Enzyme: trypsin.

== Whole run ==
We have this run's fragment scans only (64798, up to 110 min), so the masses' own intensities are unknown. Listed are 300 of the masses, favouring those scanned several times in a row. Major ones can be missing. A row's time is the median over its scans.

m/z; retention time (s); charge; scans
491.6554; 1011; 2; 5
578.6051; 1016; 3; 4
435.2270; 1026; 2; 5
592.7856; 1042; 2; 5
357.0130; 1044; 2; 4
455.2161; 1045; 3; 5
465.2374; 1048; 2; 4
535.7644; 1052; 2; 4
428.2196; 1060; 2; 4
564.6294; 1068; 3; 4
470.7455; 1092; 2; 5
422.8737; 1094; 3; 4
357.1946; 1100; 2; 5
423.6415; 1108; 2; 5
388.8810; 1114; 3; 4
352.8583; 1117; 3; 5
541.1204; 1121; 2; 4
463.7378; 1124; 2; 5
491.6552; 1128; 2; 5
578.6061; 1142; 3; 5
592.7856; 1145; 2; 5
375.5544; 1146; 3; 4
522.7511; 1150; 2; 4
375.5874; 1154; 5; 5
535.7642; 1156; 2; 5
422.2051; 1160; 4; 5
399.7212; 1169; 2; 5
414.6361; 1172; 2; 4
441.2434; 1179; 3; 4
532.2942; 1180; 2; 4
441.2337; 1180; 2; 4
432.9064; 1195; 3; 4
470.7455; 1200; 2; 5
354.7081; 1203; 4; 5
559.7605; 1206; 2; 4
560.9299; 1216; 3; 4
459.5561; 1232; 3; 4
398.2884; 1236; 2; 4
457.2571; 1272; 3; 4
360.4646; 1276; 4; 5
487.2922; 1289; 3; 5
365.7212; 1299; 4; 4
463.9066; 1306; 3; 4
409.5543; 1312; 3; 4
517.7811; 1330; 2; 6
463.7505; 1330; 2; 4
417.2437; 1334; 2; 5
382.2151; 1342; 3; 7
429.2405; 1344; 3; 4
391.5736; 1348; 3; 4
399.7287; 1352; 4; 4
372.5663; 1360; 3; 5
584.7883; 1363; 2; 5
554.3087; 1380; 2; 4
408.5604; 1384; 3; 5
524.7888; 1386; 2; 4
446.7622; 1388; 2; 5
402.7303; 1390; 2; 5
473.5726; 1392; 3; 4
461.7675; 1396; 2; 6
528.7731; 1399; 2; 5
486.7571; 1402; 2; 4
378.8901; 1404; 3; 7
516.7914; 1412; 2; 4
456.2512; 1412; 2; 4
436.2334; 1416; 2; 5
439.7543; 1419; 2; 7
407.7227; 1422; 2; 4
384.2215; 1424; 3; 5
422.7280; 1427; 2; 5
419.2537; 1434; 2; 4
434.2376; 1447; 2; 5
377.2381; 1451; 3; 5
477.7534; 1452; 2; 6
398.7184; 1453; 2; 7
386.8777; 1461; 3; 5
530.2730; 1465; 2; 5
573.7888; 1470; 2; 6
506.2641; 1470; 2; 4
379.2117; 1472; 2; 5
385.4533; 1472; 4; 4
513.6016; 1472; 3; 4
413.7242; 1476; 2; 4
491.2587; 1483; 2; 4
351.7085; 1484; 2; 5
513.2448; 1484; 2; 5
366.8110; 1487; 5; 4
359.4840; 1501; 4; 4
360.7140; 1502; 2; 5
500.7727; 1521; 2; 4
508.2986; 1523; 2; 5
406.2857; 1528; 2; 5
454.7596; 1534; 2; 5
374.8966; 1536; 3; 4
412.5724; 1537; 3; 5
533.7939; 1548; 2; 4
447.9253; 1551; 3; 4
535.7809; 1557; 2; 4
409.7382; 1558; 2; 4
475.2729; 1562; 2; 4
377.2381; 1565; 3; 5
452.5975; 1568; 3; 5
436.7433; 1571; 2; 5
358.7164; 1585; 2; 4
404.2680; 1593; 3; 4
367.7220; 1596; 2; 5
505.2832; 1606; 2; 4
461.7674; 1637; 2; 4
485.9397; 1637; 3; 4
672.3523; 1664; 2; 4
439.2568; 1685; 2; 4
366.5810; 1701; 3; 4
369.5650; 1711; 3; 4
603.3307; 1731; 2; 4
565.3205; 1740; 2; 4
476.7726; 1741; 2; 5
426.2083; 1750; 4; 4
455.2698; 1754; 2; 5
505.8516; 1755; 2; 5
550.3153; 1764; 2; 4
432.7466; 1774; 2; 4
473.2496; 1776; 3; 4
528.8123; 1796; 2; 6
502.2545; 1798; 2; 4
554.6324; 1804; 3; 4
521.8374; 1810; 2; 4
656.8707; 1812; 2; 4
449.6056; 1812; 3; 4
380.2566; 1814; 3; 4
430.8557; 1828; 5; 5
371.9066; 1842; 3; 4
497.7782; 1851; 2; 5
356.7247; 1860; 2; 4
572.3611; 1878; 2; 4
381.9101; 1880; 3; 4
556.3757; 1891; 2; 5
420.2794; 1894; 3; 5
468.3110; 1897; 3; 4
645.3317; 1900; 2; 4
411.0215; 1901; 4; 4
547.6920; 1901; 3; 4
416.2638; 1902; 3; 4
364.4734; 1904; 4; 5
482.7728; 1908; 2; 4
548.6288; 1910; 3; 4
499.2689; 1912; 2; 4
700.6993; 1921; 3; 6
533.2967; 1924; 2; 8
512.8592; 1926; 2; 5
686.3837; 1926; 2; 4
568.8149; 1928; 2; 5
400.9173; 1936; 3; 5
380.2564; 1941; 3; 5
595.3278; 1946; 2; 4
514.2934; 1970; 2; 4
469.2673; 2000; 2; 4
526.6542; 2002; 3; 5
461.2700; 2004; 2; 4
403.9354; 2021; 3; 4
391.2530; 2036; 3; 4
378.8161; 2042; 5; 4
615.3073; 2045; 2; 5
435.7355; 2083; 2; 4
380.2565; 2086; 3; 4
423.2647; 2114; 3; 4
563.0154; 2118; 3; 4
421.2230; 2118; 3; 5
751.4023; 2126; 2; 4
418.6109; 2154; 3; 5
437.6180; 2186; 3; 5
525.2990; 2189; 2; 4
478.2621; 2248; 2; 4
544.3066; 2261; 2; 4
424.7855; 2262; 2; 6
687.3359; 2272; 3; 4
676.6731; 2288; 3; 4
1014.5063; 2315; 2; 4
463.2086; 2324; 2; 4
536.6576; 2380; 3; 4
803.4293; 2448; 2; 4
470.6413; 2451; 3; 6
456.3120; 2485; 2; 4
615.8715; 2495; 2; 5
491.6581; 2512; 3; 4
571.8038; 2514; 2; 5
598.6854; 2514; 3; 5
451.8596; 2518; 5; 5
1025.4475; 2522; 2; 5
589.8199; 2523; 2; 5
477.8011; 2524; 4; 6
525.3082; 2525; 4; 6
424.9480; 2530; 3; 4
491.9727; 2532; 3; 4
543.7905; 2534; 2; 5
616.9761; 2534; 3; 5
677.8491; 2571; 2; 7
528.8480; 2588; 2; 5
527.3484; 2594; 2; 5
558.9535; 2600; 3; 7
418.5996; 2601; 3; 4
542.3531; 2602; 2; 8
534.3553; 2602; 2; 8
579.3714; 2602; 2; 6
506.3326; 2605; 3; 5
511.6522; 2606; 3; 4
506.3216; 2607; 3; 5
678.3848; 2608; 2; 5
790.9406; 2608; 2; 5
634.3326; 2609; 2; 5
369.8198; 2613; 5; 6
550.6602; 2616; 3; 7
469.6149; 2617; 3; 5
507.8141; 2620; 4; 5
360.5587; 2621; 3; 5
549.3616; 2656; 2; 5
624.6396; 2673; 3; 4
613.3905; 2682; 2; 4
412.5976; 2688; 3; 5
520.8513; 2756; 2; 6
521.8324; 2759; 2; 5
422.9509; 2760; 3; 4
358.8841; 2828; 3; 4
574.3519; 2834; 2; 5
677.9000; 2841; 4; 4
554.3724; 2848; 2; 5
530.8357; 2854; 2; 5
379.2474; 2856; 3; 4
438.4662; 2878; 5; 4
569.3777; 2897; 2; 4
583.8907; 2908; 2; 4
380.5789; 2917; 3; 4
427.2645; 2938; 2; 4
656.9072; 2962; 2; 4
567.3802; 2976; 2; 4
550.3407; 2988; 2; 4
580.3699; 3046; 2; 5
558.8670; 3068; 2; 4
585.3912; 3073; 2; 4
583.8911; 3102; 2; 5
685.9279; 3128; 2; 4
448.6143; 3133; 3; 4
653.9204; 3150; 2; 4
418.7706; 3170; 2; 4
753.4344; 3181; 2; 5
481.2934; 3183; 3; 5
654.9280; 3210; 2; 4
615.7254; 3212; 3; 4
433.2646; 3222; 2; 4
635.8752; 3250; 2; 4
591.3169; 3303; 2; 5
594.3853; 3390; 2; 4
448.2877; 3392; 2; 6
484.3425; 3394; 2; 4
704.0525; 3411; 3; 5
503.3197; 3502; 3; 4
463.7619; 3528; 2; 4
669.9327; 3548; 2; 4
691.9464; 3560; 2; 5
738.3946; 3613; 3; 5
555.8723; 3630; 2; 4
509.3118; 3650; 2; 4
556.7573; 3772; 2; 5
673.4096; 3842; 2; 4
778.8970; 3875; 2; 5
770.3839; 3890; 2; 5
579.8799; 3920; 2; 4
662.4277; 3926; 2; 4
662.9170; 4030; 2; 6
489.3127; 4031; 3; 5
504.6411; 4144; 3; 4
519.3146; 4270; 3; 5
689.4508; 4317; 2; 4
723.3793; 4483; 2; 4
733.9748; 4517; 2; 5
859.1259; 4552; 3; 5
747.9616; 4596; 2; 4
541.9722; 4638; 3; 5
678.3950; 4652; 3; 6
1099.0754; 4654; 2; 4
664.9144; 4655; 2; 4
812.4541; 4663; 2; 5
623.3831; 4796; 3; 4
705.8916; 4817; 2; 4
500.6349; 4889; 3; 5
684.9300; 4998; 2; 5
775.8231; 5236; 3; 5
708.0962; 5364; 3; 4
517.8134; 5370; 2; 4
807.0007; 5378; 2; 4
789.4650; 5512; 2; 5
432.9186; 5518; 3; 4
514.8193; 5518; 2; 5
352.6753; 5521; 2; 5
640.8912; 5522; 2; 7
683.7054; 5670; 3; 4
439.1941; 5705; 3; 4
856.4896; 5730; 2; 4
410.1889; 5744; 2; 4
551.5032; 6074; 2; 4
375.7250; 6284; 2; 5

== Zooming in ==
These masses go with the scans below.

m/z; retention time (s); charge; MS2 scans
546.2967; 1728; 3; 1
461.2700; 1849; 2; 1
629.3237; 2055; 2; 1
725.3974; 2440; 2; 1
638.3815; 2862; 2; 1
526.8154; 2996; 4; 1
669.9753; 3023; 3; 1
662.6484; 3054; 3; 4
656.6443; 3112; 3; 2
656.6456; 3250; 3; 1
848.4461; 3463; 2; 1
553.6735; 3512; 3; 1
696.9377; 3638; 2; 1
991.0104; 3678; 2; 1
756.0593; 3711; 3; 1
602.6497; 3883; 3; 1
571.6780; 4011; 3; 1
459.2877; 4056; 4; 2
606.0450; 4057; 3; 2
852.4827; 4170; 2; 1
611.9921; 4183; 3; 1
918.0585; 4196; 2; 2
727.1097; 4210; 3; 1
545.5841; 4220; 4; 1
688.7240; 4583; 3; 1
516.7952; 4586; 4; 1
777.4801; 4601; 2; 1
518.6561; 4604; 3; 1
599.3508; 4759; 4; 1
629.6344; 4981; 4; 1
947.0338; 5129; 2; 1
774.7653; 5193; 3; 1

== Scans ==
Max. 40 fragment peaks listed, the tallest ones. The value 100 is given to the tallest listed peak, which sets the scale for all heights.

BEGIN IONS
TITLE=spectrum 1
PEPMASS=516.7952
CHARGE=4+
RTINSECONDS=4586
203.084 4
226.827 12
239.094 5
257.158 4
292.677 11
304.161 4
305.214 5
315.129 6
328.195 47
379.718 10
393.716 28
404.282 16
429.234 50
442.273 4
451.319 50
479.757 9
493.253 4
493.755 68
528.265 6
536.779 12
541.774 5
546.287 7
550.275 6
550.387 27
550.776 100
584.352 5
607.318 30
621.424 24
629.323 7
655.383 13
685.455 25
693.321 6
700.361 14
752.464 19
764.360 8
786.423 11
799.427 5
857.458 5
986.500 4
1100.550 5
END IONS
Assignments:
| m/z | ion |
|---|---|
| 451.319 | y1 |
| 550.387 | y2 |
| 621.424 | y3 |
| 752.464 | y4 |
| 442.273 | b1 |
| 257.158 | b2^2+ |
| 584.352 | b3 |
| 292.677 | b3^2+ |
| 655.383 | b4 |
| 328.195 | b4^2+ |
| 786.423 | b5 |
| 393.716 | b5^2+ |
| 857.458 | b6 |
| 429.234 | b6^2+ |
| 986.500 | b7 |
| 493.755 | b7^2+ |
| 1100.550 | b8 |
| 550.776 | b8^2+ |
| 607.318 | b9^2+ |
| 541.774 | b8-18^2+ |
| 203.084 | internal AM |
| 315.129 | internal AEN |
| 305.214 | cleaved tag |
Interpretation: [+304.2071]-HAAAMAENIVMAVK[+304.2071]
Posterior probability: 0.99
Probably co-isolated: [+304.2071]-VLPAVAM[+15.9949]LEER, charge 3, m/z 516.63; its peaks: y2 304.161, y4 546.287, b4 685.455, y5 693.321, y6 764.360

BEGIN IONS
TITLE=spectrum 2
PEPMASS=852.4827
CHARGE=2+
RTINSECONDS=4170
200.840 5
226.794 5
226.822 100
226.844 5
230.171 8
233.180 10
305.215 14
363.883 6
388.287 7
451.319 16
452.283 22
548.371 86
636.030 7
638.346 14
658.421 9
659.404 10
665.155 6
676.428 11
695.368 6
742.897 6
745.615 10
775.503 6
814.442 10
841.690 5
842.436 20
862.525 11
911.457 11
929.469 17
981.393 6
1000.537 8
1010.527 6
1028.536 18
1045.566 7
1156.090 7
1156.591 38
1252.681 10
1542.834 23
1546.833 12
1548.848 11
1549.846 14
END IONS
Assignments:
| m/z | ion |
|---|---|
| 451.319 | y1 |
| 548.371 | y2 |
| 676.428 | y3 |
| 775.503 | y4 |
| 862.525 | y5 |
| 1252.681 | y9 |
| 452.283 | b1 |
| 638.346 | b3 |
| 695.368 | b4 |
| 842.436 | b5 |
| 929.469 | b6 |
| 1028.536 | b7 |
| 1156.591 | b8 |
| 658.421 | y3-18 |
| 659.404 | y3-17 |
| 911.457 | b6-18 |
| 1010.527 | b7-18 |
| 814.442 | a5 |
| 1000.537 | a7 |
| 305.215 | cleaved tag |
Interpretation: [+304.2071]-FGEGFSVQPK[+304.2071]
Posterior probability: 0.99

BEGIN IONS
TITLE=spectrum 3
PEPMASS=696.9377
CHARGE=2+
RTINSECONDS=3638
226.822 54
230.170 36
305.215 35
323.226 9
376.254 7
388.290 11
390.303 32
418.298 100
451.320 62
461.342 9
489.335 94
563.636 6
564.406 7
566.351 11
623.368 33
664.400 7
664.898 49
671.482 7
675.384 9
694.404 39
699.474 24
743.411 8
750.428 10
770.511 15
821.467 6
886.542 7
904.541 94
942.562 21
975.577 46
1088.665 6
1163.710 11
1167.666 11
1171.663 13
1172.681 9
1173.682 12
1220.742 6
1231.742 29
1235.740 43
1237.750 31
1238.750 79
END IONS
Assignments:
| m/z | ion |
|---|---|
| 451.320 | y1 |
| 566.351 | y2 |
| 623.368 | y3 |
| 694.404 | y4 |
| 904.541 | y6 |
| 975.577 | y7 |
| 418.298 | b1 |
| 489.335 | b2 |
| 699.474 | b4 |
| 770.511 | b5 |
| 942.562 | b7 |
| 390.303 | a1 |
| 461.342 | a2 |
| 671.482 | a4 |
| 305.215 | cleaved tag |
Interpretation: [+304.2071]-LAPIAGDK[+304.2071]
Posterior probability: 0.99

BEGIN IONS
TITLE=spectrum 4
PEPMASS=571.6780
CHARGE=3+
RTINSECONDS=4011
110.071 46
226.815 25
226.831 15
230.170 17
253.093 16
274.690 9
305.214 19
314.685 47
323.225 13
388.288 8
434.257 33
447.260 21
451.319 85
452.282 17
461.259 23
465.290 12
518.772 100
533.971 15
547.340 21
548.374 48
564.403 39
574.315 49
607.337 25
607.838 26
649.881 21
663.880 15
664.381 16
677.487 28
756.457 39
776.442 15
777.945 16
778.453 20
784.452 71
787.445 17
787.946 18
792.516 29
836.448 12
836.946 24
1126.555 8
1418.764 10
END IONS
Assignments:
| m/z | ion |
|---|---|
| 451.319 | y1 |
| 564.403 | y2 |
| 677.487 | y3 |
| 792.516 | y4 |
| 465.290 | y5^2+ |
| 574.315 | b3 |
| 784.452 | b5 |
| 461.259 | b6^2+ |
| 518.772 | b7^2+ |
| 756.457 | a5 |
| 253.093 | internal HD |
| 110.071 | imm H |
| 305.214 | cleaved tag |
Interpretation: [+304.2071]-Q[-17.0265]SAPLHDLLK[+304.2071]
Posterior probability: 0.70

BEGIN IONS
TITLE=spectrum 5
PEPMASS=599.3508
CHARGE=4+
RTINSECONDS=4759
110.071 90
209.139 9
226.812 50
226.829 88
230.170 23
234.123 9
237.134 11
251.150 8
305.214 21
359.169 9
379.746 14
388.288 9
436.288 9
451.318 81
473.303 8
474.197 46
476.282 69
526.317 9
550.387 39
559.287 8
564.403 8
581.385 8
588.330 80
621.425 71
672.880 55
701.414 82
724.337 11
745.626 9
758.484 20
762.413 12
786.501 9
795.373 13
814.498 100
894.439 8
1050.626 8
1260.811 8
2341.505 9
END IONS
Assignments:
| m/z | ion |
|---|---|
| 451.318 | y1 |
| 550.387 | y2 |
| 621.425 | y3 |
| 758.484 | y4 |
| 379.746 | y4^2+ |
| 436.288 | y5^2+ |
| 672.880 | y9^2+ |
| 473.303 | b2 |
| 588.330 | b3 |
| 701.414 | b4 |
| 814.498 | b5 |
| 476.282 | b6^2+ |
| 1050.626 | b7 |
| 762.413 | b11^2+ |
| 786.501 | a5 |
| 209.139 | internal HV-28 |
| 237.134 | internal HV |
| 251.150 | internal IH |
| 359.169 | internal PFN |
| 474.197 | internal PFND |
| 724.337 | internal PFNDLH |
| 110.071 | imm H |
| 305.214 | cleaved tag |
Interpretation: [+304.2071]-PADIIHVPFNDLHAVK[+304.2071]
Posterior probability: 0.99

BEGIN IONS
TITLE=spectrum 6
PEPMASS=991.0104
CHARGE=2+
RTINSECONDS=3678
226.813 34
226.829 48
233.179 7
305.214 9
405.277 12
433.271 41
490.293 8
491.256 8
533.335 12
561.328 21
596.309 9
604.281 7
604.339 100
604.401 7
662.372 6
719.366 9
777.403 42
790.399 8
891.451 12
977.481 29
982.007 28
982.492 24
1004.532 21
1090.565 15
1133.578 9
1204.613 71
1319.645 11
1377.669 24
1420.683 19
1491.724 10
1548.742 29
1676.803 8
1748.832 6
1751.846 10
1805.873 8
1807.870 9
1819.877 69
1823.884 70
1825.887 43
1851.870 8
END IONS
Assignments:
| m/z | ion |
|---|---|
| 491.256 | y5 |
| 604.339 | y6 |
| 719.366 | y7 |
| 790.399 | y8 |
| 891.451 | y9 |
| 1004.532 | y10 |
| 1133.578 | y11 |
| 1204.613 | y12 |
| 1319.645 | y13 |
| 1420.683 | y14 |
| 1491.724 | y15 |
| 1548.742 | y16 |
| 433.271 | b1 |
| 490.293 | b2 |
| 561.328 | b3 |
| 662.372 | b4 |
| 777.403 | b5 |
| 977.481 | b7 |
| 1090.565 | b8 |
| 1377.669 | b11 |
| 405.277 | a1 |
| 533.335 | a3 |
| 982.007 | prec-18^2+ |
| 982.492 | prec-17^2+ |
| 305.214 | cleaved tag |
Interpretation: [+304.2071]-QGATDAEITADLASASR
Posterior probability: 0.99

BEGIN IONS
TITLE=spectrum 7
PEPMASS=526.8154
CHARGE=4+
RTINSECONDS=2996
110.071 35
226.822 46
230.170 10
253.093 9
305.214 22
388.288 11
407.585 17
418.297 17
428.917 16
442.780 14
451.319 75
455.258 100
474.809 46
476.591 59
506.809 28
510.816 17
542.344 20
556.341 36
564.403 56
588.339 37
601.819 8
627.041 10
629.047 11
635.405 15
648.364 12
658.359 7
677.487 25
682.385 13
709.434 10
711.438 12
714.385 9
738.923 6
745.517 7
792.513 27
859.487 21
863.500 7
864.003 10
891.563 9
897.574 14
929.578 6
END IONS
Assignments:
| m/z | ion |
|---|---|
| 451.319 | y1 |
| 564.403 | y2 |
| 677.487 | y3 |
| 792.513 | y4 |
| 929.578 | y5 |
| 442.780 | b2^2+ |
| 506.809 | b3^2+ |
| 588.339 | b4^2+ |
| 714.385 | b6^2+ |
| 476.591 | b6^3+ |
| 510.816 | prec-64^4+ |
| 253.093 | internal HD |
| 110.071 | imm H |
| 305.214 | cleaved tag |
Interpretation: [+304.2071]-M[+15.9949]K[+304.2071]QYHDLIK[+304.2071]
Posterior probability: 0.99

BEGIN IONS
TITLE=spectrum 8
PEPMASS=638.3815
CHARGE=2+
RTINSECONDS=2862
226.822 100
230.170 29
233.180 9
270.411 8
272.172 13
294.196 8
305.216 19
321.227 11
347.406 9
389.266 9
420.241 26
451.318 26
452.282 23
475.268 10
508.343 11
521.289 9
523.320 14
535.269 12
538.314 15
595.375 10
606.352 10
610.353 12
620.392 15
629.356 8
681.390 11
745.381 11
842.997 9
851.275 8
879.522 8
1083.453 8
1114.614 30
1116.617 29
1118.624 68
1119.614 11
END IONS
Assignments:
| m/z | ion |
|---|---|
| 451.318 | y1 |
| 508.343 | y2 |
| 595.375 | y3 |
| 452.282 | b1 |
| 523.320 | b2 |
| 610.353 | b3 |
| 681.390 | b4 |
| 305.216 | cleaved tag |
Interpretation: [+304.2071]-FASASGK[+304.2071]
Posterior probability: 0.99

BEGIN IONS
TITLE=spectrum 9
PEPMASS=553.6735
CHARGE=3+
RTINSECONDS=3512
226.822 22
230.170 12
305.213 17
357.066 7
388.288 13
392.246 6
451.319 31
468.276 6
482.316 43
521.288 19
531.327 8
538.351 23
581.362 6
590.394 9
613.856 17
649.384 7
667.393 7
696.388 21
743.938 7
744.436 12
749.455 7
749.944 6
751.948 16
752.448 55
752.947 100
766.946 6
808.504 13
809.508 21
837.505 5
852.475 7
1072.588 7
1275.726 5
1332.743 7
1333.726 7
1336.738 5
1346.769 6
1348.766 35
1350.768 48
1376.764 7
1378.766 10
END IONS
Assignments:
| m/z | ion |
|---|---|
| 451.319 | y1 |
| 482.316 | y6^2+ |
| 468.276 | b1 |
| 581.362 | b2 |
| 696.388 | b3 |
| 852.475 | b5 |
| 590.394 | y2-17 |
| 305.213 | cleaved tag |
Interpretation: [+304.2071]-YLDGVTVRK[+304.2071]
Posterior probability: 0.98

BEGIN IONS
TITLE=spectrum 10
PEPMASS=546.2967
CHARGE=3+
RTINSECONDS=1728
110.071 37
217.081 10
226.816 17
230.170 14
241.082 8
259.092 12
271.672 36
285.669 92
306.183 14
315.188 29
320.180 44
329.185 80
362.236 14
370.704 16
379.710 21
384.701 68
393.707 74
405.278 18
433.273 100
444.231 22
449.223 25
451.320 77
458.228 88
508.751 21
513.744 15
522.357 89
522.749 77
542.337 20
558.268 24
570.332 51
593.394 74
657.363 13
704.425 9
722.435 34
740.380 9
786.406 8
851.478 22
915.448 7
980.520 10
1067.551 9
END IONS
Assignments:
| m/z | ion |
|---|---|
| 451.320 | y1 |
| 522.357 | y2 |
| 593.394 | y3 |
| 722.435 | y4 |
| 851.478 | y5 |
| 980.520 | y6 |
| 1067.551 | y7 |
| 362.236 | b1 |
| 433.273 | b2 |
| 570.332 | b3 |
| 285.669 | b3^2+ |
| 657.363 | b4 |
| 329.185 | b4^2+ |
| 786.406 | b5 |
| 393.707 | b5^2+ |
| 915.448 | b6 |
| 458.228 | b6^2+ |
| 522.749 | b7^2+ |
| 558.268 | b8^2+ |
| 704.425 | y4-18 |
| 320.180 | b4-18^2+ |
| 384.701 | b5-18^2+ |
| 449.223 | b6-18^2+ |
| 513.744 | b7-18^2+ |
| 405.278 | a2 |
| 542.337 | a3 |
| 217.081 | internal SE |
| 241.082 | internal EE-18 |
| 259.092 | internal EE |
| 110.071 | imm H |
Interpretation: [+304.2071]-GAHSEEEAAK[+304.2071]
Posterior probability: 0.99

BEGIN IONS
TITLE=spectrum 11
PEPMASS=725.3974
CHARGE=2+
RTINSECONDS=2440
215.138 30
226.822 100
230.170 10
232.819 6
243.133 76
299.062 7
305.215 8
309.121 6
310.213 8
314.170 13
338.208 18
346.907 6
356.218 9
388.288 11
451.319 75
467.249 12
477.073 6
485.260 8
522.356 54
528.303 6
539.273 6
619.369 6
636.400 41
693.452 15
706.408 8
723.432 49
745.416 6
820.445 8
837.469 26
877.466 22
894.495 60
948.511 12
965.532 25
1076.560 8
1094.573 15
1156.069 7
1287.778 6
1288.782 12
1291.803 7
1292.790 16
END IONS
Assignments:
| m/z | ion |
|---|---|
| 451.319 | y1 |
| 522.356 | y2 |
| 636.400 | y3 |
| 723.432 | y4 |
| 837.469 | y5 |
| 894.495 | y6 |
| 965.532 | y7 |
| 1094.573 | y8 |
| 243.133 | b2 |
| 356.218 | b3 |
| 485.260 | b4 |
| 619.369 | y3-17 |
| 706.408 | y4-17 |
| 820.445 | y5-17 |
| 877.466 | y6-17 |
| 948.511 | y7-17 |
| 1076.560 | y8-18 |
| 539.273 | y8-17^2+ |
| 338.208 | b3-18 |
| 467.249 | b4-18 |
| 215.138 | a2 |
| 314.170 | internal IEA |
| 305.215 | cleaved tag |
Interpretation: ELIEAGNSNAK[+304.2071]
Posterior probability: 0.99

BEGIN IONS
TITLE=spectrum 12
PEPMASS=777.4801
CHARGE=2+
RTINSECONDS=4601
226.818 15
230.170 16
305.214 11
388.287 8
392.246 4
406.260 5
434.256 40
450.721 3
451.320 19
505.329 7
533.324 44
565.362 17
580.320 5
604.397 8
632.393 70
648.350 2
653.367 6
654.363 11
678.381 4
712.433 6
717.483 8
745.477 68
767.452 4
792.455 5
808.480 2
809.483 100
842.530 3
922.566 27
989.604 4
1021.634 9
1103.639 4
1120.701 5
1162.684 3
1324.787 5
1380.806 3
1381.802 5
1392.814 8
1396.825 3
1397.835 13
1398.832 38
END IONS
Assignments:
| m/z | ion |
|---|---|
| 451.320 | y1 |
| 565.362 | y2 |
| 712.433 | y3 |
| 809.483 | y4 |
| 922.566 | y5 |
| 1021.634 | y6 |
| 1120.701 | y7 |
| 434.256 | b1 |
| 533.324 | b2 |
| 632.393 | b3 |
| 745.477 | b4 |
| 842.530 | b5 |
| 989.604 | b6 |
| 1103.639 | b7 |
| 792.455 | y4-17 |
| 406.260 | a1 |
| 505.329 | a2 |
| 604.397 | a3 |
| 717.483 | a4 |
| 305.214 | cleaved tag |
Interpretation: [+304.2071]-EVVLPFNK[+304.2071]
Posterior probability: 0.99

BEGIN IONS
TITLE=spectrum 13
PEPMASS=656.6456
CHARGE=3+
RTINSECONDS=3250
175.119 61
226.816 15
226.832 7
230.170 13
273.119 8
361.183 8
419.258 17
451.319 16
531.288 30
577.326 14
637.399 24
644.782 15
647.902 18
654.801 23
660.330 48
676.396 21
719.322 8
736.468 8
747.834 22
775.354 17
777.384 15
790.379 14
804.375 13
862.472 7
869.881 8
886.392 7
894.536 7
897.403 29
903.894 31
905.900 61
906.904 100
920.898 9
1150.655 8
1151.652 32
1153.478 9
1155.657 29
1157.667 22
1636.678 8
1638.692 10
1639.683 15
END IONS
Assignments:
| m/z | ion |
|---|---|
| 175.119 | y1 |
| 361.183 | y3 |
| 531.288 | y5 |
| 660.330 | y6 |
| 775.354 | y7 |
| 419.258 | b1 |
| 777.384 | b4 |
| 654.801 | b8^2+ |
| 719.322 | b9^2+ |
| 747.834 | b10^2+ |
| 804.375 | b11^2+ |
| 897.403 | b13^2+ |
| 273.119 | y2-17 |
| 886.392 | y8-18 |
| 644.782 | y11-17^2+ |
Interpretation: [+304.2071]-NFD[-18.0106]NMREDEGLADR
Posterior probability: 0.85

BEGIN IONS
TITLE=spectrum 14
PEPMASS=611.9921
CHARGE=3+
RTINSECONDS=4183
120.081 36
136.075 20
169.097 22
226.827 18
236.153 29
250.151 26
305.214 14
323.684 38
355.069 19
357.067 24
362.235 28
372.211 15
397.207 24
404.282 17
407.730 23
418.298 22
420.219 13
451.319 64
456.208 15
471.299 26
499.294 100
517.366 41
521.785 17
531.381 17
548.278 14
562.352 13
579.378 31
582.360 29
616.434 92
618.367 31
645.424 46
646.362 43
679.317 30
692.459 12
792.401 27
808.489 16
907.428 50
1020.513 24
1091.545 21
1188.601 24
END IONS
Assignments:
| m/z | ion |
|---|---|
| 420.219 | y4 |
| 548.278 | y5 |
| 679.317 | y6 |
| 792.401 | y7 |
| 907.428 | y8 |
| 1020.513 | y9 |
| 1091.545 | y10 |
| 1188.601 | y11 |
| 362.235 | b1 |
| 499.294 | b2 |
| 250.151 | b2^2+ |
| 646.362 | b3 |
| 323.684 | b3^2+ |
| 372.211 | b4^2+ |
| 407.730 | b5^2+ |
| 521.785 | b7^2+ |
| 471.299 | a2 |
| 618.367 | a3 |
| 169.097 | internal PA |
| 397.207 | internal PAID |
| 120.081 | imm F |
| 305.214 | cleaved tag |
Interpretation: [+304.2071]-GHFPAIDIMQSASR
Posterior probability: 0.99

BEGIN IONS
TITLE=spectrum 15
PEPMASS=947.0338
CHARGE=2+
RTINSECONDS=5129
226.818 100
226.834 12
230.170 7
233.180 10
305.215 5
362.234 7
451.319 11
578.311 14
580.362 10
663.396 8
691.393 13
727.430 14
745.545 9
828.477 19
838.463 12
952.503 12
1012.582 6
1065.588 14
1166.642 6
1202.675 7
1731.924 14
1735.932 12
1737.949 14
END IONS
Assignments:
| m/z | ion |
|---|---|
| 451.319 | y1 |
| 580.362 | y2 |
| 727.430 | y3 |
| 828.477 | y4 |
| 1202.675 | y7 |
| 362.234 | b1 |
| 578.311 | b3 |
| 691.393 | b4 |
| 838.463 | b5 |
| 952.503 | b6 |
| 1065.588 | b7 |
| 1166.642 | b8 |
| 663.396 | a4 |
| 305.215 | cleaved tag |
Interpretation: [+304.2071]-GESIFNITFEK[+304.2071]
Posterior probability: 0.99

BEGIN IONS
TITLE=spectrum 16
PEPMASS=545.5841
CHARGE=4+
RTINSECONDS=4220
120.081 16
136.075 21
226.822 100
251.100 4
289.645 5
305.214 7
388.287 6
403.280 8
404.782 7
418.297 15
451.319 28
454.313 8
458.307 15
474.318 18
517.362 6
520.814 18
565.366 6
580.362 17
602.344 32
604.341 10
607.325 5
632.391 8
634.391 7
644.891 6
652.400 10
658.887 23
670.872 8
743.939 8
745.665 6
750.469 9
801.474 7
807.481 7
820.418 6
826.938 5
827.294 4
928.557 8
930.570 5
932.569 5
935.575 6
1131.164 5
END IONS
Assignments:
| m/z | ion |
|---|---|
| 451.319 | y1 |
| 580.362 | y2 |
| 750.469 | y4 |
| 520.814 | b4^2+ |
| 602.344 | b5^2+ |
| 658.887 | b6^2+ |
| 743.939 | b8^2+ |
| 136.075 | imm Y |
| 305.214 | cleaved tag |
Interpretation: [+304.2071]-STDK[+304.2071]YLIGLEK[+304.2071]
Posterior probability: 0.99

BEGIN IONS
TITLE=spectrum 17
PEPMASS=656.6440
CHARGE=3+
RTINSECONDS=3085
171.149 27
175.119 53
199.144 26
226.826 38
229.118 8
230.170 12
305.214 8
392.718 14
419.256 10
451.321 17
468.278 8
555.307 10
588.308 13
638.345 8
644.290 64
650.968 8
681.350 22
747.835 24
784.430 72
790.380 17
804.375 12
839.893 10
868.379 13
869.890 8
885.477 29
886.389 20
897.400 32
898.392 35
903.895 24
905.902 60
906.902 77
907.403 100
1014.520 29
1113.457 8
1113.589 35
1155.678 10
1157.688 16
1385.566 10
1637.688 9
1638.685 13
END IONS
Assignments:
| m/z | ion |
|---|---|
| 175.119 | y1 |
| 886.389 | y8 |
| 644.290 | y11^2+ |
| 419.256 | b1 |
| 681.350 | b3 |
| 747.835 | b10^2+ |
| 804.375 | b11^2+ |
| 839.893 | b12^2+ |
| 897.400 | b13^2+ |
| 868.379 | y8-18 |
| 1385.566 | y12-17 |
| 650.968 | prec-17^3+ |
| 305.214 | cleaved tag |
Interpretation: [+304.2071]-NFDNMRED[-18.0106]EGLADR
Posterior probability: 0.50
Also possible: [+304.2071]-NFDNMREDE[-18.0106]GLADR (0.20); [+304.2071]-NFDNMRE[-18.0106]DEGLADR (0.20)
The fragments leave the site open.

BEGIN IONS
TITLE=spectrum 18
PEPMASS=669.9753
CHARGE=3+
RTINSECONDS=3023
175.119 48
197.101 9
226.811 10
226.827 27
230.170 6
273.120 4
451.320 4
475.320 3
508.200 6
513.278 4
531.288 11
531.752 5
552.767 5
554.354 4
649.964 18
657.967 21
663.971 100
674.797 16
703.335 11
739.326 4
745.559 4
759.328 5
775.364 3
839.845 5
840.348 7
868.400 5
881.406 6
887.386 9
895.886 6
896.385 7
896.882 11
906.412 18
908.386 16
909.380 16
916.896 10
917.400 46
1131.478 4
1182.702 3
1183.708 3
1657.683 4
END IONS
Assignments:
| m/z | ion |
|---|---|
| 175.119 | y1 |
| 531.288 | y5 |
| 775.364 | y7 |
| 703.335 | b3 |
| 552.767 | b6^2+ |
| 674.797 | b8^2+ |
| 739.326 | b9^2+ |
| 917.400 | b13^2+ |
| 273.120 | y2-17 |
| 513.278 | y5-18 |
| 887.386 | y8-17 |
| 759.328 | b10-17^2+ |
| 908.386 | b13-18^2+ |
| 663.971 | prec-18^3+ |
Interpretation: [+304.2071]-NFDNMREDEGLADR plus a sodium ion in place of a proton (+21.982 Da), site not determined
Posterior probability: 0.40

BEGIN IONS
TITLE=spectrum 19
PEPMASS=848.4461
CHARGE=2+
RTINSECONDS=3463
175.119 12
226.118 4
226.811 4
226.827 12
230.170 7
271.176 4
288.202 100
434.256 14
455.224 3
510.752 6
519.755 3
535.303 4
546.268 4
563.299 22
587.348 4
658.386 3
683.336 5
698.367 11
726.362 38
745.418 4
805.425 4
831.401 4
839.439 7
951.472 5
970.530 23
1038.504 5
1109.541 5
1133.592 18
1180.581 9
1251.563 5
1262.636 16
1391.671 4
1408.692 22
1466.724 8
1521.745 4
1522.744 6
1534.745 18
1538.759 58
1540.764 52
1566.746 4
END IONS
Assignments:
| m/z | ion |
|---|---|
| 175.119 | y1 |
| 288.202 | y2 |
| 587.348 | y5 |
| 658.386 | y6 |
| 745.418 | y7 |
| 970.530 | y9 |
| 1133.592 | y10 |
| 1262.636 | y11 |
| 434.256 | b1 |
| 563.299 | b2 |
| 726.362 | b3 |
| 951.472 | b5 |
| 1038.504 | b6 |
| 1109.541 | b7 |
| 1180.581 | b8 |
| 1408.692 | b10 |
| 271.176 | y2-17 |
| 1391.671 | b10-17 |
| 535.303 | a2 |
| 698.367 | a3 |
| 839.439 | prec-18^2+ |
| 226.118 | internal PQ |
| 455.224 | internal PQSAA |
Interpretation: [+304.2071]-EEYPQSAAIDLR
Posterior probability: 0.99

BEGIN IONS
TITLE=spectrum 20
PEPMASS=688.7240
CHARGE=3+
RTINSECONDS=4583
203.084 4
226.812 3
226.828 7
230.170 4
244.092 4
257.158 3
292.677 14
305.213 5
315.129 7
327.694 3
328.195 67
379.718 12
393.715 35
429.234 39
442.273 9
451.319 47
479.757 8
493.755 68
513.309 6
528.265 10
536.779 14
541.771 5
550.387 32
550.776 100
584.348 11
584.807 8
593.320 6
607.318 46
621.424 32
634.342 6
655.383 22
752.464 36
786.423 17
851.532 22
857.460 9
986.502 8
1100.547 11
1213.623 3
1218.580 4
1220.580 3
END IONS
Same neutral mass as scan 1, in a different charge state and at about the same time. Recurring here: that scan's b7^2+, b8, b8^2+, b9^2+, y1, y2, y3 and y4.
Assignments:
| m/z | ion |
|---|---|
| 451.319 | y1 |
| 550.387 | y2 |
| 621.424 | y3 |
| 752.464 | y4 |
| 851.532 | y5 |
| 442.273 | b1 |
| 513.309 | b2 |
| 257.158 | b2^2+ |
| 584.348 | b3 |
| 292.677 | b3^2+ |
| 655.383 | b4 |
| 328.195 | b4^2+ |
| 786.423 | b5 |
| 393.715 | b5^2+ |
| 857.460 | b6 |
| 429.234 | b6^2+ |
| 986.502 | b7 |
| 493.755 | b7^2+ |
| 1100.547 | b8 |
| 550.776 | b8^2+ |
| 1213.623 | b9 |
| 607.318 | b9^2+ |
| 541.771 | b8-18^2+ |
| 203.084 | internal AM |
| 244.092 | internal EN |
| 315.129 | internal AEN |
| 305.213 | cleaved tag |
Interpretation: [+304.2071]-HAAAMAENIVMAVK[+304.2071]
Posterior probability: 0.99

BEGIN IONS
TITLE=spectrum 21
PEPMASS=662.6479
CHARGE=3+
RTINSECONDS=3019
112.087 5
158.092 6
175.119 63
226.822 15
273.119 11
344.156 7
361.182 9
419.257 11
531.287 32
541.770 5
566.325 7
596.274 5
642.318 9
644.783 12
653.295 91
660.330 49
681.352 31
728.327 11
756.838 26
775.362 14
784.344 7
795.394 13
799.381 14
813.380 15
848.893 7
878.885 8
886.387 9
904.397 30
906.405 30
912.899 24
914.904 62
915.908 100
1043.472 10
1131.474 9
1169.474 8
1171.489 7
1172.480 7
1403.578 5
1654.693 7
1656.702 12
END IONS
Against scan 13, this peptide measures about 18.01 Da heavier. The peaks in common include scan 13's b1, y1, y3, y5, y6 and y7. Moved by the same mass, divided by the ion's charge: that scan's b4 to 795.394, b9^2+ to 728.327, b10^2+ to 756.838, b11^2+ to 813.380, b13^2+ to 906.405.
Assignments:
| m/z | ion |
|---|---|
| 175.119 | y1 |
| 361.182 | y3 |
| 531.287 | y5 |
| 660.330 | y6 |
| 775.362 | y7 |
| 904.397 | y8 |
| 596.274 | y10^2+ |
| 653.295 | y11^2+ |
| 784.344 | y13^2+ |
| 419.257 | b1 |
| 566.325 | b2 |
| 681.352 | b3 |
| 795.394 | b4 |
| 541.770 | b6^2+ |
| 728.327 | b9^2+ |
| 756.838 | b10^2+ |
| 813.380 | b11^2+ |
| 848.893 | b12^2+ |
| 906.405 | b13^2+ |
| 158.092 | y1-17 |
| 273.119 | y2-17 |
| 344.156 | y3-17 |
| 642.318 | y6-18 |
| 886.387 | y8-18 |
| 1043.472 | y9-17 |
| 644.783 | y11-17^2+ |
| 1403.578 | y12-17 |
| 112.087 | imm R-17 |
Interpretation: [+304.2071]-NFDNMREDEGLADR
Posterior probability: 0.99

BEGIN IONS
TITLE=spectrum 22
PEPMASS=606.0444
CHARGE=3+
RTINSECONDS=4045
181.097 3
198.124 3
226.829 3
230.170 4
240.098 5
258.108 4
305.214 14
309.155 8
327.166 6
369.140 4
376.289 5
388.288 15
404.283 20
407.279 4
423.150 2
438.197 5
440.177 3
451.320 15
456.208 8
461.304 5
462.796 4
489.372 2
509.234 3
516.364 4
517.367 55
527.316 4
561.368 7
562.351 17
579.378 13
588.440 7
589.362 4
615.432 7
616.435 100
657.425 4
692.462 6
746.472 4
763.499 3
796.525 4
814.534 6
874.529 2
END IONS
Assignments:
| m/z | ion |
|---|---|
| 451.320 | y1 |
| 579.378 | y2 |
| 692.462 | y3 |
| 763.499 | y4 |
| 874.529 | y5 |
| 404.283 | b1 |
| 517.367 | b2 |
| 616.435 | b3 |
| 814.534 | b5 |
| 561.368 | y2-18 |
| 562.351 | y2-17 |
| 746.472 | y4-17 |
| 796.525 | b5-18 |
| 376.289 | a1 |
| 489.372 | a2 |
| 588.440 | a3 |
| 240.098 | internal QE[-18.0106] |
| 309.155 | internal PTQ-18 |
| 327.166 | internal PTQ |
| 438.197 | internal PTQE[-18.0106] |
| 509.234 | internal PTQE[-18.0106]A |
| 305.214 | cleaved tag |
Interpretation: [+304.2071]-VLVPTQE[-18.0106]AIQK[+304.2071]
Posterior probability: 0.55
Also possible: [+304.2071]-VLVPT[-18.0106]QEAIQK[+304.2071] (0.25)
The fragments leave the site open.

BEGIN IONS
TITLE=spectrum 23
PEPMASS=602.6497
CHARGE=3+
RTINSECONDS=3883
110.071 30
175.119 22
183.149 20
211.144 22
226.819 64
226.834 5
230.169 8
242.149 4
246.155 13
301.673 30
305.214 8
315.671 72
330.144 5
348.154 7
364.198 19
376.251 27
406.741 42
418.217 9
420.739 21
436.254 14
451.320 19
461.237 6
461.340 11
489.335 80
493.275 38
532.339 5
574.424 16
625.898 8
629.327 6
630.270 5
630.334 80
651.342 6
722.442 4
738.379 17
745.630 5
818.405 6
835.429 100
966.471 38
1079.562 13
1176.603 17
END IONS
Assignments:
| m/z | ion |
|---|---|
| 175.119 | y1 |
| 246.155 | y2 |
| 651.342 | y5 |
| 738.379 | y6 |
| 835.429 | y7 |
| 418.217 | y7^2+ |
| 966.471 | y8 |
| 1079.562 | y9 |
| 1176.603 | y10 |
| 436.254 | b1 |
| 493.275 | b2 |
| 630.334 | b3 |
| 315.671 | b3^2+ |
| 364.198 | b4^2+ |
| 420.739 | b5^2+ |
| 818.405 | y7-17 |
| 183.149 | internal PL-28 |
| 211.144 | internal PL |
| 330.144 | internal PSY-18 |
| 348.154 | internal PSY |
| 461.237 | internal PSYL |
| 110.071 | imm H |
| 305.214 | cleaved tag |
Interpretation: [+304.2071]-MGHPLMPSYLEAR
Posterior probability: 0.99

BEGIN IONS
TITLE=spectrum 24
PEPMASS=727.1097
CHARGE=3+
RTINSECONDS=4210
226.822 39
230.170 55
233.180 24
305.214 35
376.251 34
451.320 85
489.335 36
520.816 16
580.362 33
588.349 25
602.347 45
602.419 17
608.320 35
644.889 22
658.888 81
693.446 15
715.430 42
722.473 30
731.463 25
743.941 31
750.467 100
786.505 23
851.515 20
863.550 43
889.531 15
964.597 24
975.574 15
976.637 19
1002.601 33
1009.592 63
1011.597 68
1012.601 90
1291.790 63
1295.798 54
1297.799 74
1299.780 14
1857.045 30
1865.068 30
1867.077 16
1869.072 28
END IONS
Same neutral mass as scan 16, in a different charge state and at about the same time. Shared peaks include that scan's b4^2+, b5^2+, b6^2+, b8^2+, y1, y2 and y4.
Assignments:
| m/z | ion |
|---|---|
| 451.320 | y1 |
| 580.362 | y2 |
| 693.446 | y3 |
| 750.467 | y4 |
| 863.550 | y5 |
| 976.637 | y6 |
| 786.505 | y8^2+ |
| 608.320 | b3 |
| 520.816 | b4^2+ |
| 602.347 | b5^2+ |
| 658.888 | b6^2+ |
| 715.430 | b7^2+ |
| 743.941 | b8^2+ |
| 305.214 | cleaved tag |
Interpretation: [+304.2071]-STDK[+304.2071]YLIGLEK[+304.2071]
Posterior probability: 0.99

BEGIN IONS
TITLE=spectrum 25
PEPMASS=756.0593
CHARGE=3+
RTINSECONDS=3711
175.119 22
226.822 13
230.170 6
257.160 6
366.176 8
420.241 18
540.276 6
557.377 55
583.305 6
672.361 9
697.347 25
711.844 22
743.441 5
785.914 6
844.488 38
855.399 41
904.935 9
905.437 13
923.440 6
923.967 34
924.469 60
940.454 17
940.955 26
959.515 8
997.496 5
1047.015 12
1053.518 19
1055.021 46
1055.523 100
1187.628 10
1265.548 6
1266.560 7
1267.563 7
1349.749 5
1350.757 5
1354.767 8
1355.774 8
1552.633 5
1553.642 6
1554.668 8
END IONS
Assignments:
| m/z | ion |
|---|---|
| 175.119 | y1 |
| 557.377 | y5 |
| 743.441 | y7 |
| 844.488 | y8 |
| 959.515 | y9 |
| 1187.628 | y11 |
| 672.361 | y12^2+ |
| 923.967 | y16^2+ |
| 420.241 | b1 |
| 583.305 | b2 |
| 697.347 | b3 |
| 923.440 | b5 |
| 540.276 | b6^2+ |
| 711.844 | b9^2+ |
| 855.399 | b12^2+ |
| 904.935 | b13^2+ |
| 940.454 | b14^2+ |
| 257.160 | y2-17 |
| 905.437 | b5-18 |
| 924.469 | y16^2+ 13C |
| 940.955 | b14^2+ 13C |
Interpretation: [+304.2071]-DYNPERVEDTADVALVR
Posterior probability: 0.99

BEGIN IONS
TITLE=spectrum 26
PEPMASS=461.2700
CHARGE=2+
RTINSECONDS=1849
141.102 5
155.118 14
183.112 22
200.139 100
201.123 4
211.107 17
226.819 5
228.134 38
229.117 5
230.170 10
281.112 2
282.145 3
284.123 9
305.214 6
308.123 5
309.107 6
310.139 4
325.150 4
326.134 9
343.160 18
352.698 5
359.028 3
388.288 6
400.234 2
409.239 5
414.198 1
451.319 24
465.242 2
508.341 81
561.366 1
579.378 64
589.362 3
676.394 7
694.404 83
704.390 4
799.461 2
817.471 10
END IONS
Assignments:
| m/z | ion |
|---|---|
| 451.319 | y1 |
| 508.341 | y2 |
| 579.378 | y3 |
| 229.117 | b2 |
| 343.160 | b4 |
| 414.198 | b5 |
| 561.366 | y3-18 |
| 676.394 | y5-17 |
| 211.107 | b2-18 |
| 325.150 | b4-18 |
| 201.123 | a2 |
| 305.214 | cleaved tag |
Interpretation: VEGGAGK[+304.2071]
Posterior probability: 0.95

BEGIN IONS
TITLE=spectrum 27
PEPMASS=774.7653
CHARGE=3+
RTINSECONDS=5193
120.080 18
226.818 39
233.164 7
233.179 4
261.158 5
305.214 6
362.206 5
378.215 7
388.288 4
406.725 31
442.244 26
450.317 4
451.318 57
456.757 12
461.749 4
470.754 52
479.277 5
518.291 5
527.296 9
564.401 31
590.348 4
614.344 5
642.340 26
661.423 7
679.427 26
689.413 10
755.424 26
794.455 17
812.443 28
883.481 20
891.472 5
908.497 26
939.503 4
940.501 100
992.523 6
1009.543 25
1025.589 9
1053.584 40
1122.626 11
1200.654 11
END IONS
Assignments:
| m/z | ion |
|---|---|
| 451.318 | y1 |
| 564.401 | y2 |
| 679.427 | y3 |
| 794.455 | y4 |
| 908.497 | y5 |
| 1009.543 | y6 |
| 1122.626 | y7 |
| 479.277 | b2 |
| 642.340 | b3 |
| 755.424 | b4 |
| 812.443 | b5 |
| 883.481 | b6 |
| 940.501 | b7 |
| 1053.584 | b8 |
| 1200.654 | b9 |
| 661.423 | y3-18 |
| 891.472 | y5-17 |
| 992.523 | y6-17 |
| 614.344 | a3 |
| 1025.589 | a8 |
| 233.164 | internal LF-28 |
| 261.158 | internal LF |
| 362.206 | internal FLT |
| 120.080 | imm F |
| 305.214 | cleaved tag |
Interpretation: [+304.2071]-SSYLGAGLFLTNDDLK[+304.2071]
Posterior probability: 0.99

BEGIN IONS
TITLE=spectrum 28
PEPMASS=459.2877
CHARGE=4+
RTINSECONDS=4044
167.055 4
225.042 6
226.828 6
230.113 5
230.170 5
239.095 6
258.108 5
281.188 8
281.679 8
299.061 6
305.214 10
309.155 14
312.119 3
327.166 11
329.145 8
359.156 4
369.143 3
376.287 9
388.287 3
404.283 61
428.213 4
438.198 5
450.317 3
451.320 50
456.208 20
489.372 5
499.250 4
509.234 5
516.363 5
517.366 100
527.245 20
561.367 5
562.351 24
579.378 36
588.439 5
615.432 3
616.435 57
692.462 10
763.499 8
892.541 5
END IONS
Assignments:
| m/z | ion |
|---|---|
| 451.320 | y1 |
| 579.378 | y2 |
| 692.462 | y3 |
| 763.499 | y4 |
| 892.541 | y5 |
| 404.283 | b1 |
| 517.366 | b2 |
| 616.435 | b3 |
| 561.367 | y2-18 |
| 562.351 | y2-17 |
| 281.679 | y2-17^2+ |
| 376.287 | a1 |
| 489.372 | a2 |
| 588.439 | a3 |
| 230.113 | internal TQ |
| 258.108 | internal QE |
| 309.155 | internal PTQ-18 |
| 327.166 | internal PTQ |
| 329.145 | internal QEA |
| 359.156 | internal TQE |
| 456.208 | internal PTQE |
| 527.245 | internal PTQEA |
| 305.214 | cleaved tag |
Interpretation: [+304.2071]-VLVPTQEAIQK[+304.2071]
Posterior probability: 0.99

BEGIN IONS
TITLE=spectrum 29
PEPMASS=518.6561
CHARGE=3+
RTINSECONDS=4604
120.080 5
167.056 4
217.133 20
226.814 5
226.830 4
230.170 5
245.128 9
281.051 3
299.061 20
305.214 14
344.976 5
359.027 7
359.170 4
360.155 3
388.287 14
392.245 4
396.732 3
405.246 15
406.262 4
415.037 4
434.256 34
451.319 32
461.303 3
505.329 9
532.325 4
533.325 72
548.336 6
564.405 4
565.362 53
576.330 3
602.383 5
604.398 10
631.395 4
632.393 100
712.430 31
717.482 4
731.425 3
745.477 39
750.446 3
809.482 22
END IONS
The same neutral mass as scan 12, at another charge and at about the same time. The peaks in common include that scan's b1, b2, b3, b4, y1, y2, y3 and y4.
Assignments:
| m/z | ion |
|---|---|
| 451.319 | y1 |
| 565.362 | y2 |
| 712.430 | y3 |
| 809.482 | y4 |
| 405.246 | y4^2+ |
| 434.256 | b1 |
| 533.325 | b2 |
| 632.393 | b3 |
| 745.477 | b4 |
| 548.336 | y2-17 |
| 396.732 | y4-17^2+ |
| 406.262 | a1 |
| 505.329 | a2 |
| 604.398 | a3 |
| 717.482 | a4 |
| 217.133 | internal PF-28 |
| 245.128 | internal PF |
| 359.170 | internal PFN |
| 120.080 | imm F |
| 305.214 | cleaved tag |
Interpretation: [+304.2071]-EVVLPFNK[+304.2071]
Posterior probability: 0.99

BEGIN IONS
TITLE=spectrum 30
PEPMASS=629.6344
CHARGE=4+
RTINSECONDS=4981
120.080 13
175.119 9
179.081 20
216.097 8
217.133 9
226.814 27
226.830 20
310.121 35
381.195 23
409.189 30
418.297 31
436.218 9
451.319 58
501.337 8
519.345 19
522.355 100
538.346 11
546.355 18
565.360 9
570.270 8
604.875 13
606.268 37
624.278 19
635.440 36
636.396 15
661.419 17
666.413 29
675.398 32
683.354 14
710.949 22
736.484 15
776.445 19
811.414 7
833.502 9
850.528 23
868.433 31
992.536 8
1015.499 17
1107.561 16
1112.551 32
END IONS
Assignments: nothing assigned
Interpretation: none found
Seems to contain ions of: [+304.2071]-LQETPFGQLTYMR, charge 3, m/z 630.00; its peaks: y1 175.119, b2 546.355, y4 570.270, b3 675.398, y5 683.354, b4 776.445, y6 811.414, y7 868.433, y8 1015.499, y9 1112.551

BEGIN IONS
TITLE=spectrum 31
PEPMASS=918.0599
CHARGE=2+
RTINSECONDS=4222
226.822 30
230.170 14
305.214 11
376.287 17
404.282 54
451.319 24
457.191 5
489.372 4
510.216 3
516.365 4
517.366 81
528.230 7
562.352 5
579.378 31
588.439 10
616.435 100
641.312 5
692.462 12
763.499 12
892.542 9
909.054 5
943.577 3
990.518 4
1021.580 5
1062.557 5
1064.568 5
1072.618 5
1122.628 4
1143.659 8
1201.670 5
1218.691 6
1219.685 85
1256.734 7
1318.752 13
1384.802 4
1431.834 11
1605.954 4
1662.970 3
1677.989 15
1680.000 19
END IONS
Relative to scan 28, this peptide measures about 0.98 Da heavier. Shared peaks include scan 28's b1, b2, b3, y1, y2, y3, y4 and y5.
Assignments:
| m/z | ion |
|---|---|
| 451.319 | y1 |
| 579.378 | y2 |
| 692.462 | y3 |
| 763.499 | y4 |
| 892.542 | y5 |
| 1021.580 | y6 |
| 1122.628 | y7 |
| 1219.685 | y8 |
| 1318.752 | y9 |
| 1431.834 | y10 |
| 404.282 | b1 |
| 517.366 | b2 |
| 616.435 | b3 |
| 943.577 | b6 |
| 1072.618 | b7 |
| 1143.659 | b8 |
| 1256.734 | b9 |
| 1384.802 | b10 |
| 562.352 | y2-17 |
| 1201.670 | y8-18 |
| 376.287 | a1 |
| 489.372 | a2 |
| 588.439 | a3 |
| 909.054 | prec-18^2+ |
| 457.191 | internal PTQ[+0.9840]E |
| 528.230 | internal PTQ[+0.9840]EA |
| 641.312 | internal PTQ[+0.9840]EAI |
| 305.214 | cleaved tag |
Interpretation: [+304.2071]-VLVPTQ[+0.9840]EAIQK[+304.2071]
Posterior probability: 0.99

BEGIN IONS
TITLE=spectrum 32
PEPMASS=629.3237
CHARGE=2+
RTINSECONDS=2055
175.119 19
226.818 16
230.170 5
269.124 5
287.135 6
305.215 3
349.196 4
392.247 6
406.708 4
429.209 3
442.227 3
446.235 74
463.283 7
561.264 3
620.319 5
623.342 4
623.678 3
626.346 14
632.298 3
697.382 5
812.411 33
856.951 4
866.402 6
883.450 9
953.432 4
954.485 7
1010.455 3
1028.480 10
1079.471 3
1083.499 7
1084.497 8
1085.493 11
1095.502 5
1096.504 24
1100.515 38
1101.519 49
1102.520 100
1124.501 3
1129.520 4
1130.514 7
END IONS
Assignments:
| m/z | ion |
|---|---|
| 175.119 | y1 |
| 446.235 | y4 |
| 561.264 | y5 |
| 632.298 | y6 |
| 866.402 | y8 |
| 392.247 | b1 |
| 463.283 | b2 |
| 626.346 | b3 |
| 697.382 | b4 |
| 812.411 | b5 |
| 883.450 | b6 |
| 954.485 | b7 |
| 287.135 | y2-17 |
| 429.209 | y4-17 |
| 620.319 | prec-18^2+ |
| 305.215 | cleaved tag |
Interpretation: [+304.2071]-SAYAN[+0.9840]AAER
Posterior probability: 0.99

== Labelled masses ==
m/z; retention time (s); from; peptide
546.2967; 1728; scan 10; [+304.2071]-GAHSEEEAAK[+304.2071]
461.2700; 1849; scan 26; VEGGAGK[+304.2071]
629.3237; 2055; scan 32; [+304.2071]-SAYAN[+0.9840]AAER
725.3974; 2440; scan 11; ELIEAGNSNAK[+304.2071]
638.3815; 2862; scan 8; [+304.2071]-FASASGK[+304.2071]
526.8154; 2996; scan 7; [+304.2071]-M[+15.9949]K[+304.2071]QYHDLIK[+304.2071]
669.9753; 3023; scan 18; [+304.2071]-NFDNMREDEGLADR and a sodium ion in place of a proton (+21.982 Da), position not fixed by the fragments (only a guess)
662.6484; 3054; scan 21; [+304.2071]-NFDNMREDEGLADR
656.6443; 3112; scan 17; [+304.2071]-NFDNMRED[-18.0106]EGLADR (site uncertain)
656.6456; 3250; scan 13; [+304.2071]-NFD[-18.0106]NMREDEGLADR
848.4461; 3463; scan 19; [+304.2071]-EEYPQSAAIDLR
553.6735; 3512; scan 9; [+304.2071]-YLDGVTVRK[+304.2071]
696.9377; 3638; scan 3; [+304.2071]-LAPIAGDK[+304.2071]
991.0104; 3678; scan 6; [+304.2071]-QGATDAEITADLASASR
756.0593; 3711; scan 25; [+304.2071]-DYNPERVEDTADVALVR
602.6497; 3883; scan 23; [+304.2071]-MGHPLMPSYLEAR
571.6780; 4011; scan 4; [+304.2071]-Q[-17.0265]SAPLHDLLK[+304.2071] (uncertain)
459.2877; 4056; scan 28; [+304.2071]-VLVPTQEAIQK[+304.2071]
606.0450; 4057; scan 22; [+304.2071]-VLVPTQE[-18.0106]AIQK[+304.2071] (uncertain)
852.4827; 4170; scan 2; [+304.2071]-FGEGFSVQPK[+304.2071]
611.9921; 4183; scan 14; [+304.2071]-GHFPAIDIMQSASR
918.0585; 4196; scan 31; [+304.2071]-VLVPTQ[+0.9840]EAIQK[+304.2071]
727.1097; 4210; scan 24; [+304.2071]-STDK[+304.2071]YLIGLEK[+304.2071]
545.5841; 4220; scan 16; [+304.2071]-STDK[+304.2071]YLIGLEK[+304.2071]
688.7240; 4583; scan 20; [+304.2071]-HAAAMAENIVMAVK[+304.2071]
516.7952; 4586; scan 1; [+304.2071]-HAAAMAENIVMAVK[+304.2071]
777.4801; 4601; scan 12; [+304.2071]-EVVLPFNK[+304.2071]
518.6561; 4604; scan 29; [+304.2071]-EVVLPFNK[+304.2071]
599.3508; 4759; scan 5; [+304.2071]-PADIIHVPFNDLHAVK[+304.2071]
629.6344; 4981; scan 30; unlabelled
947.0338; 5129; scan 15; [+304.2071]-GESIFNITFEK[+304.2071]
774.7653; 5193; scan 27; [+304.2071]-SSYLGAGLFLTNDDLK[+304.2071]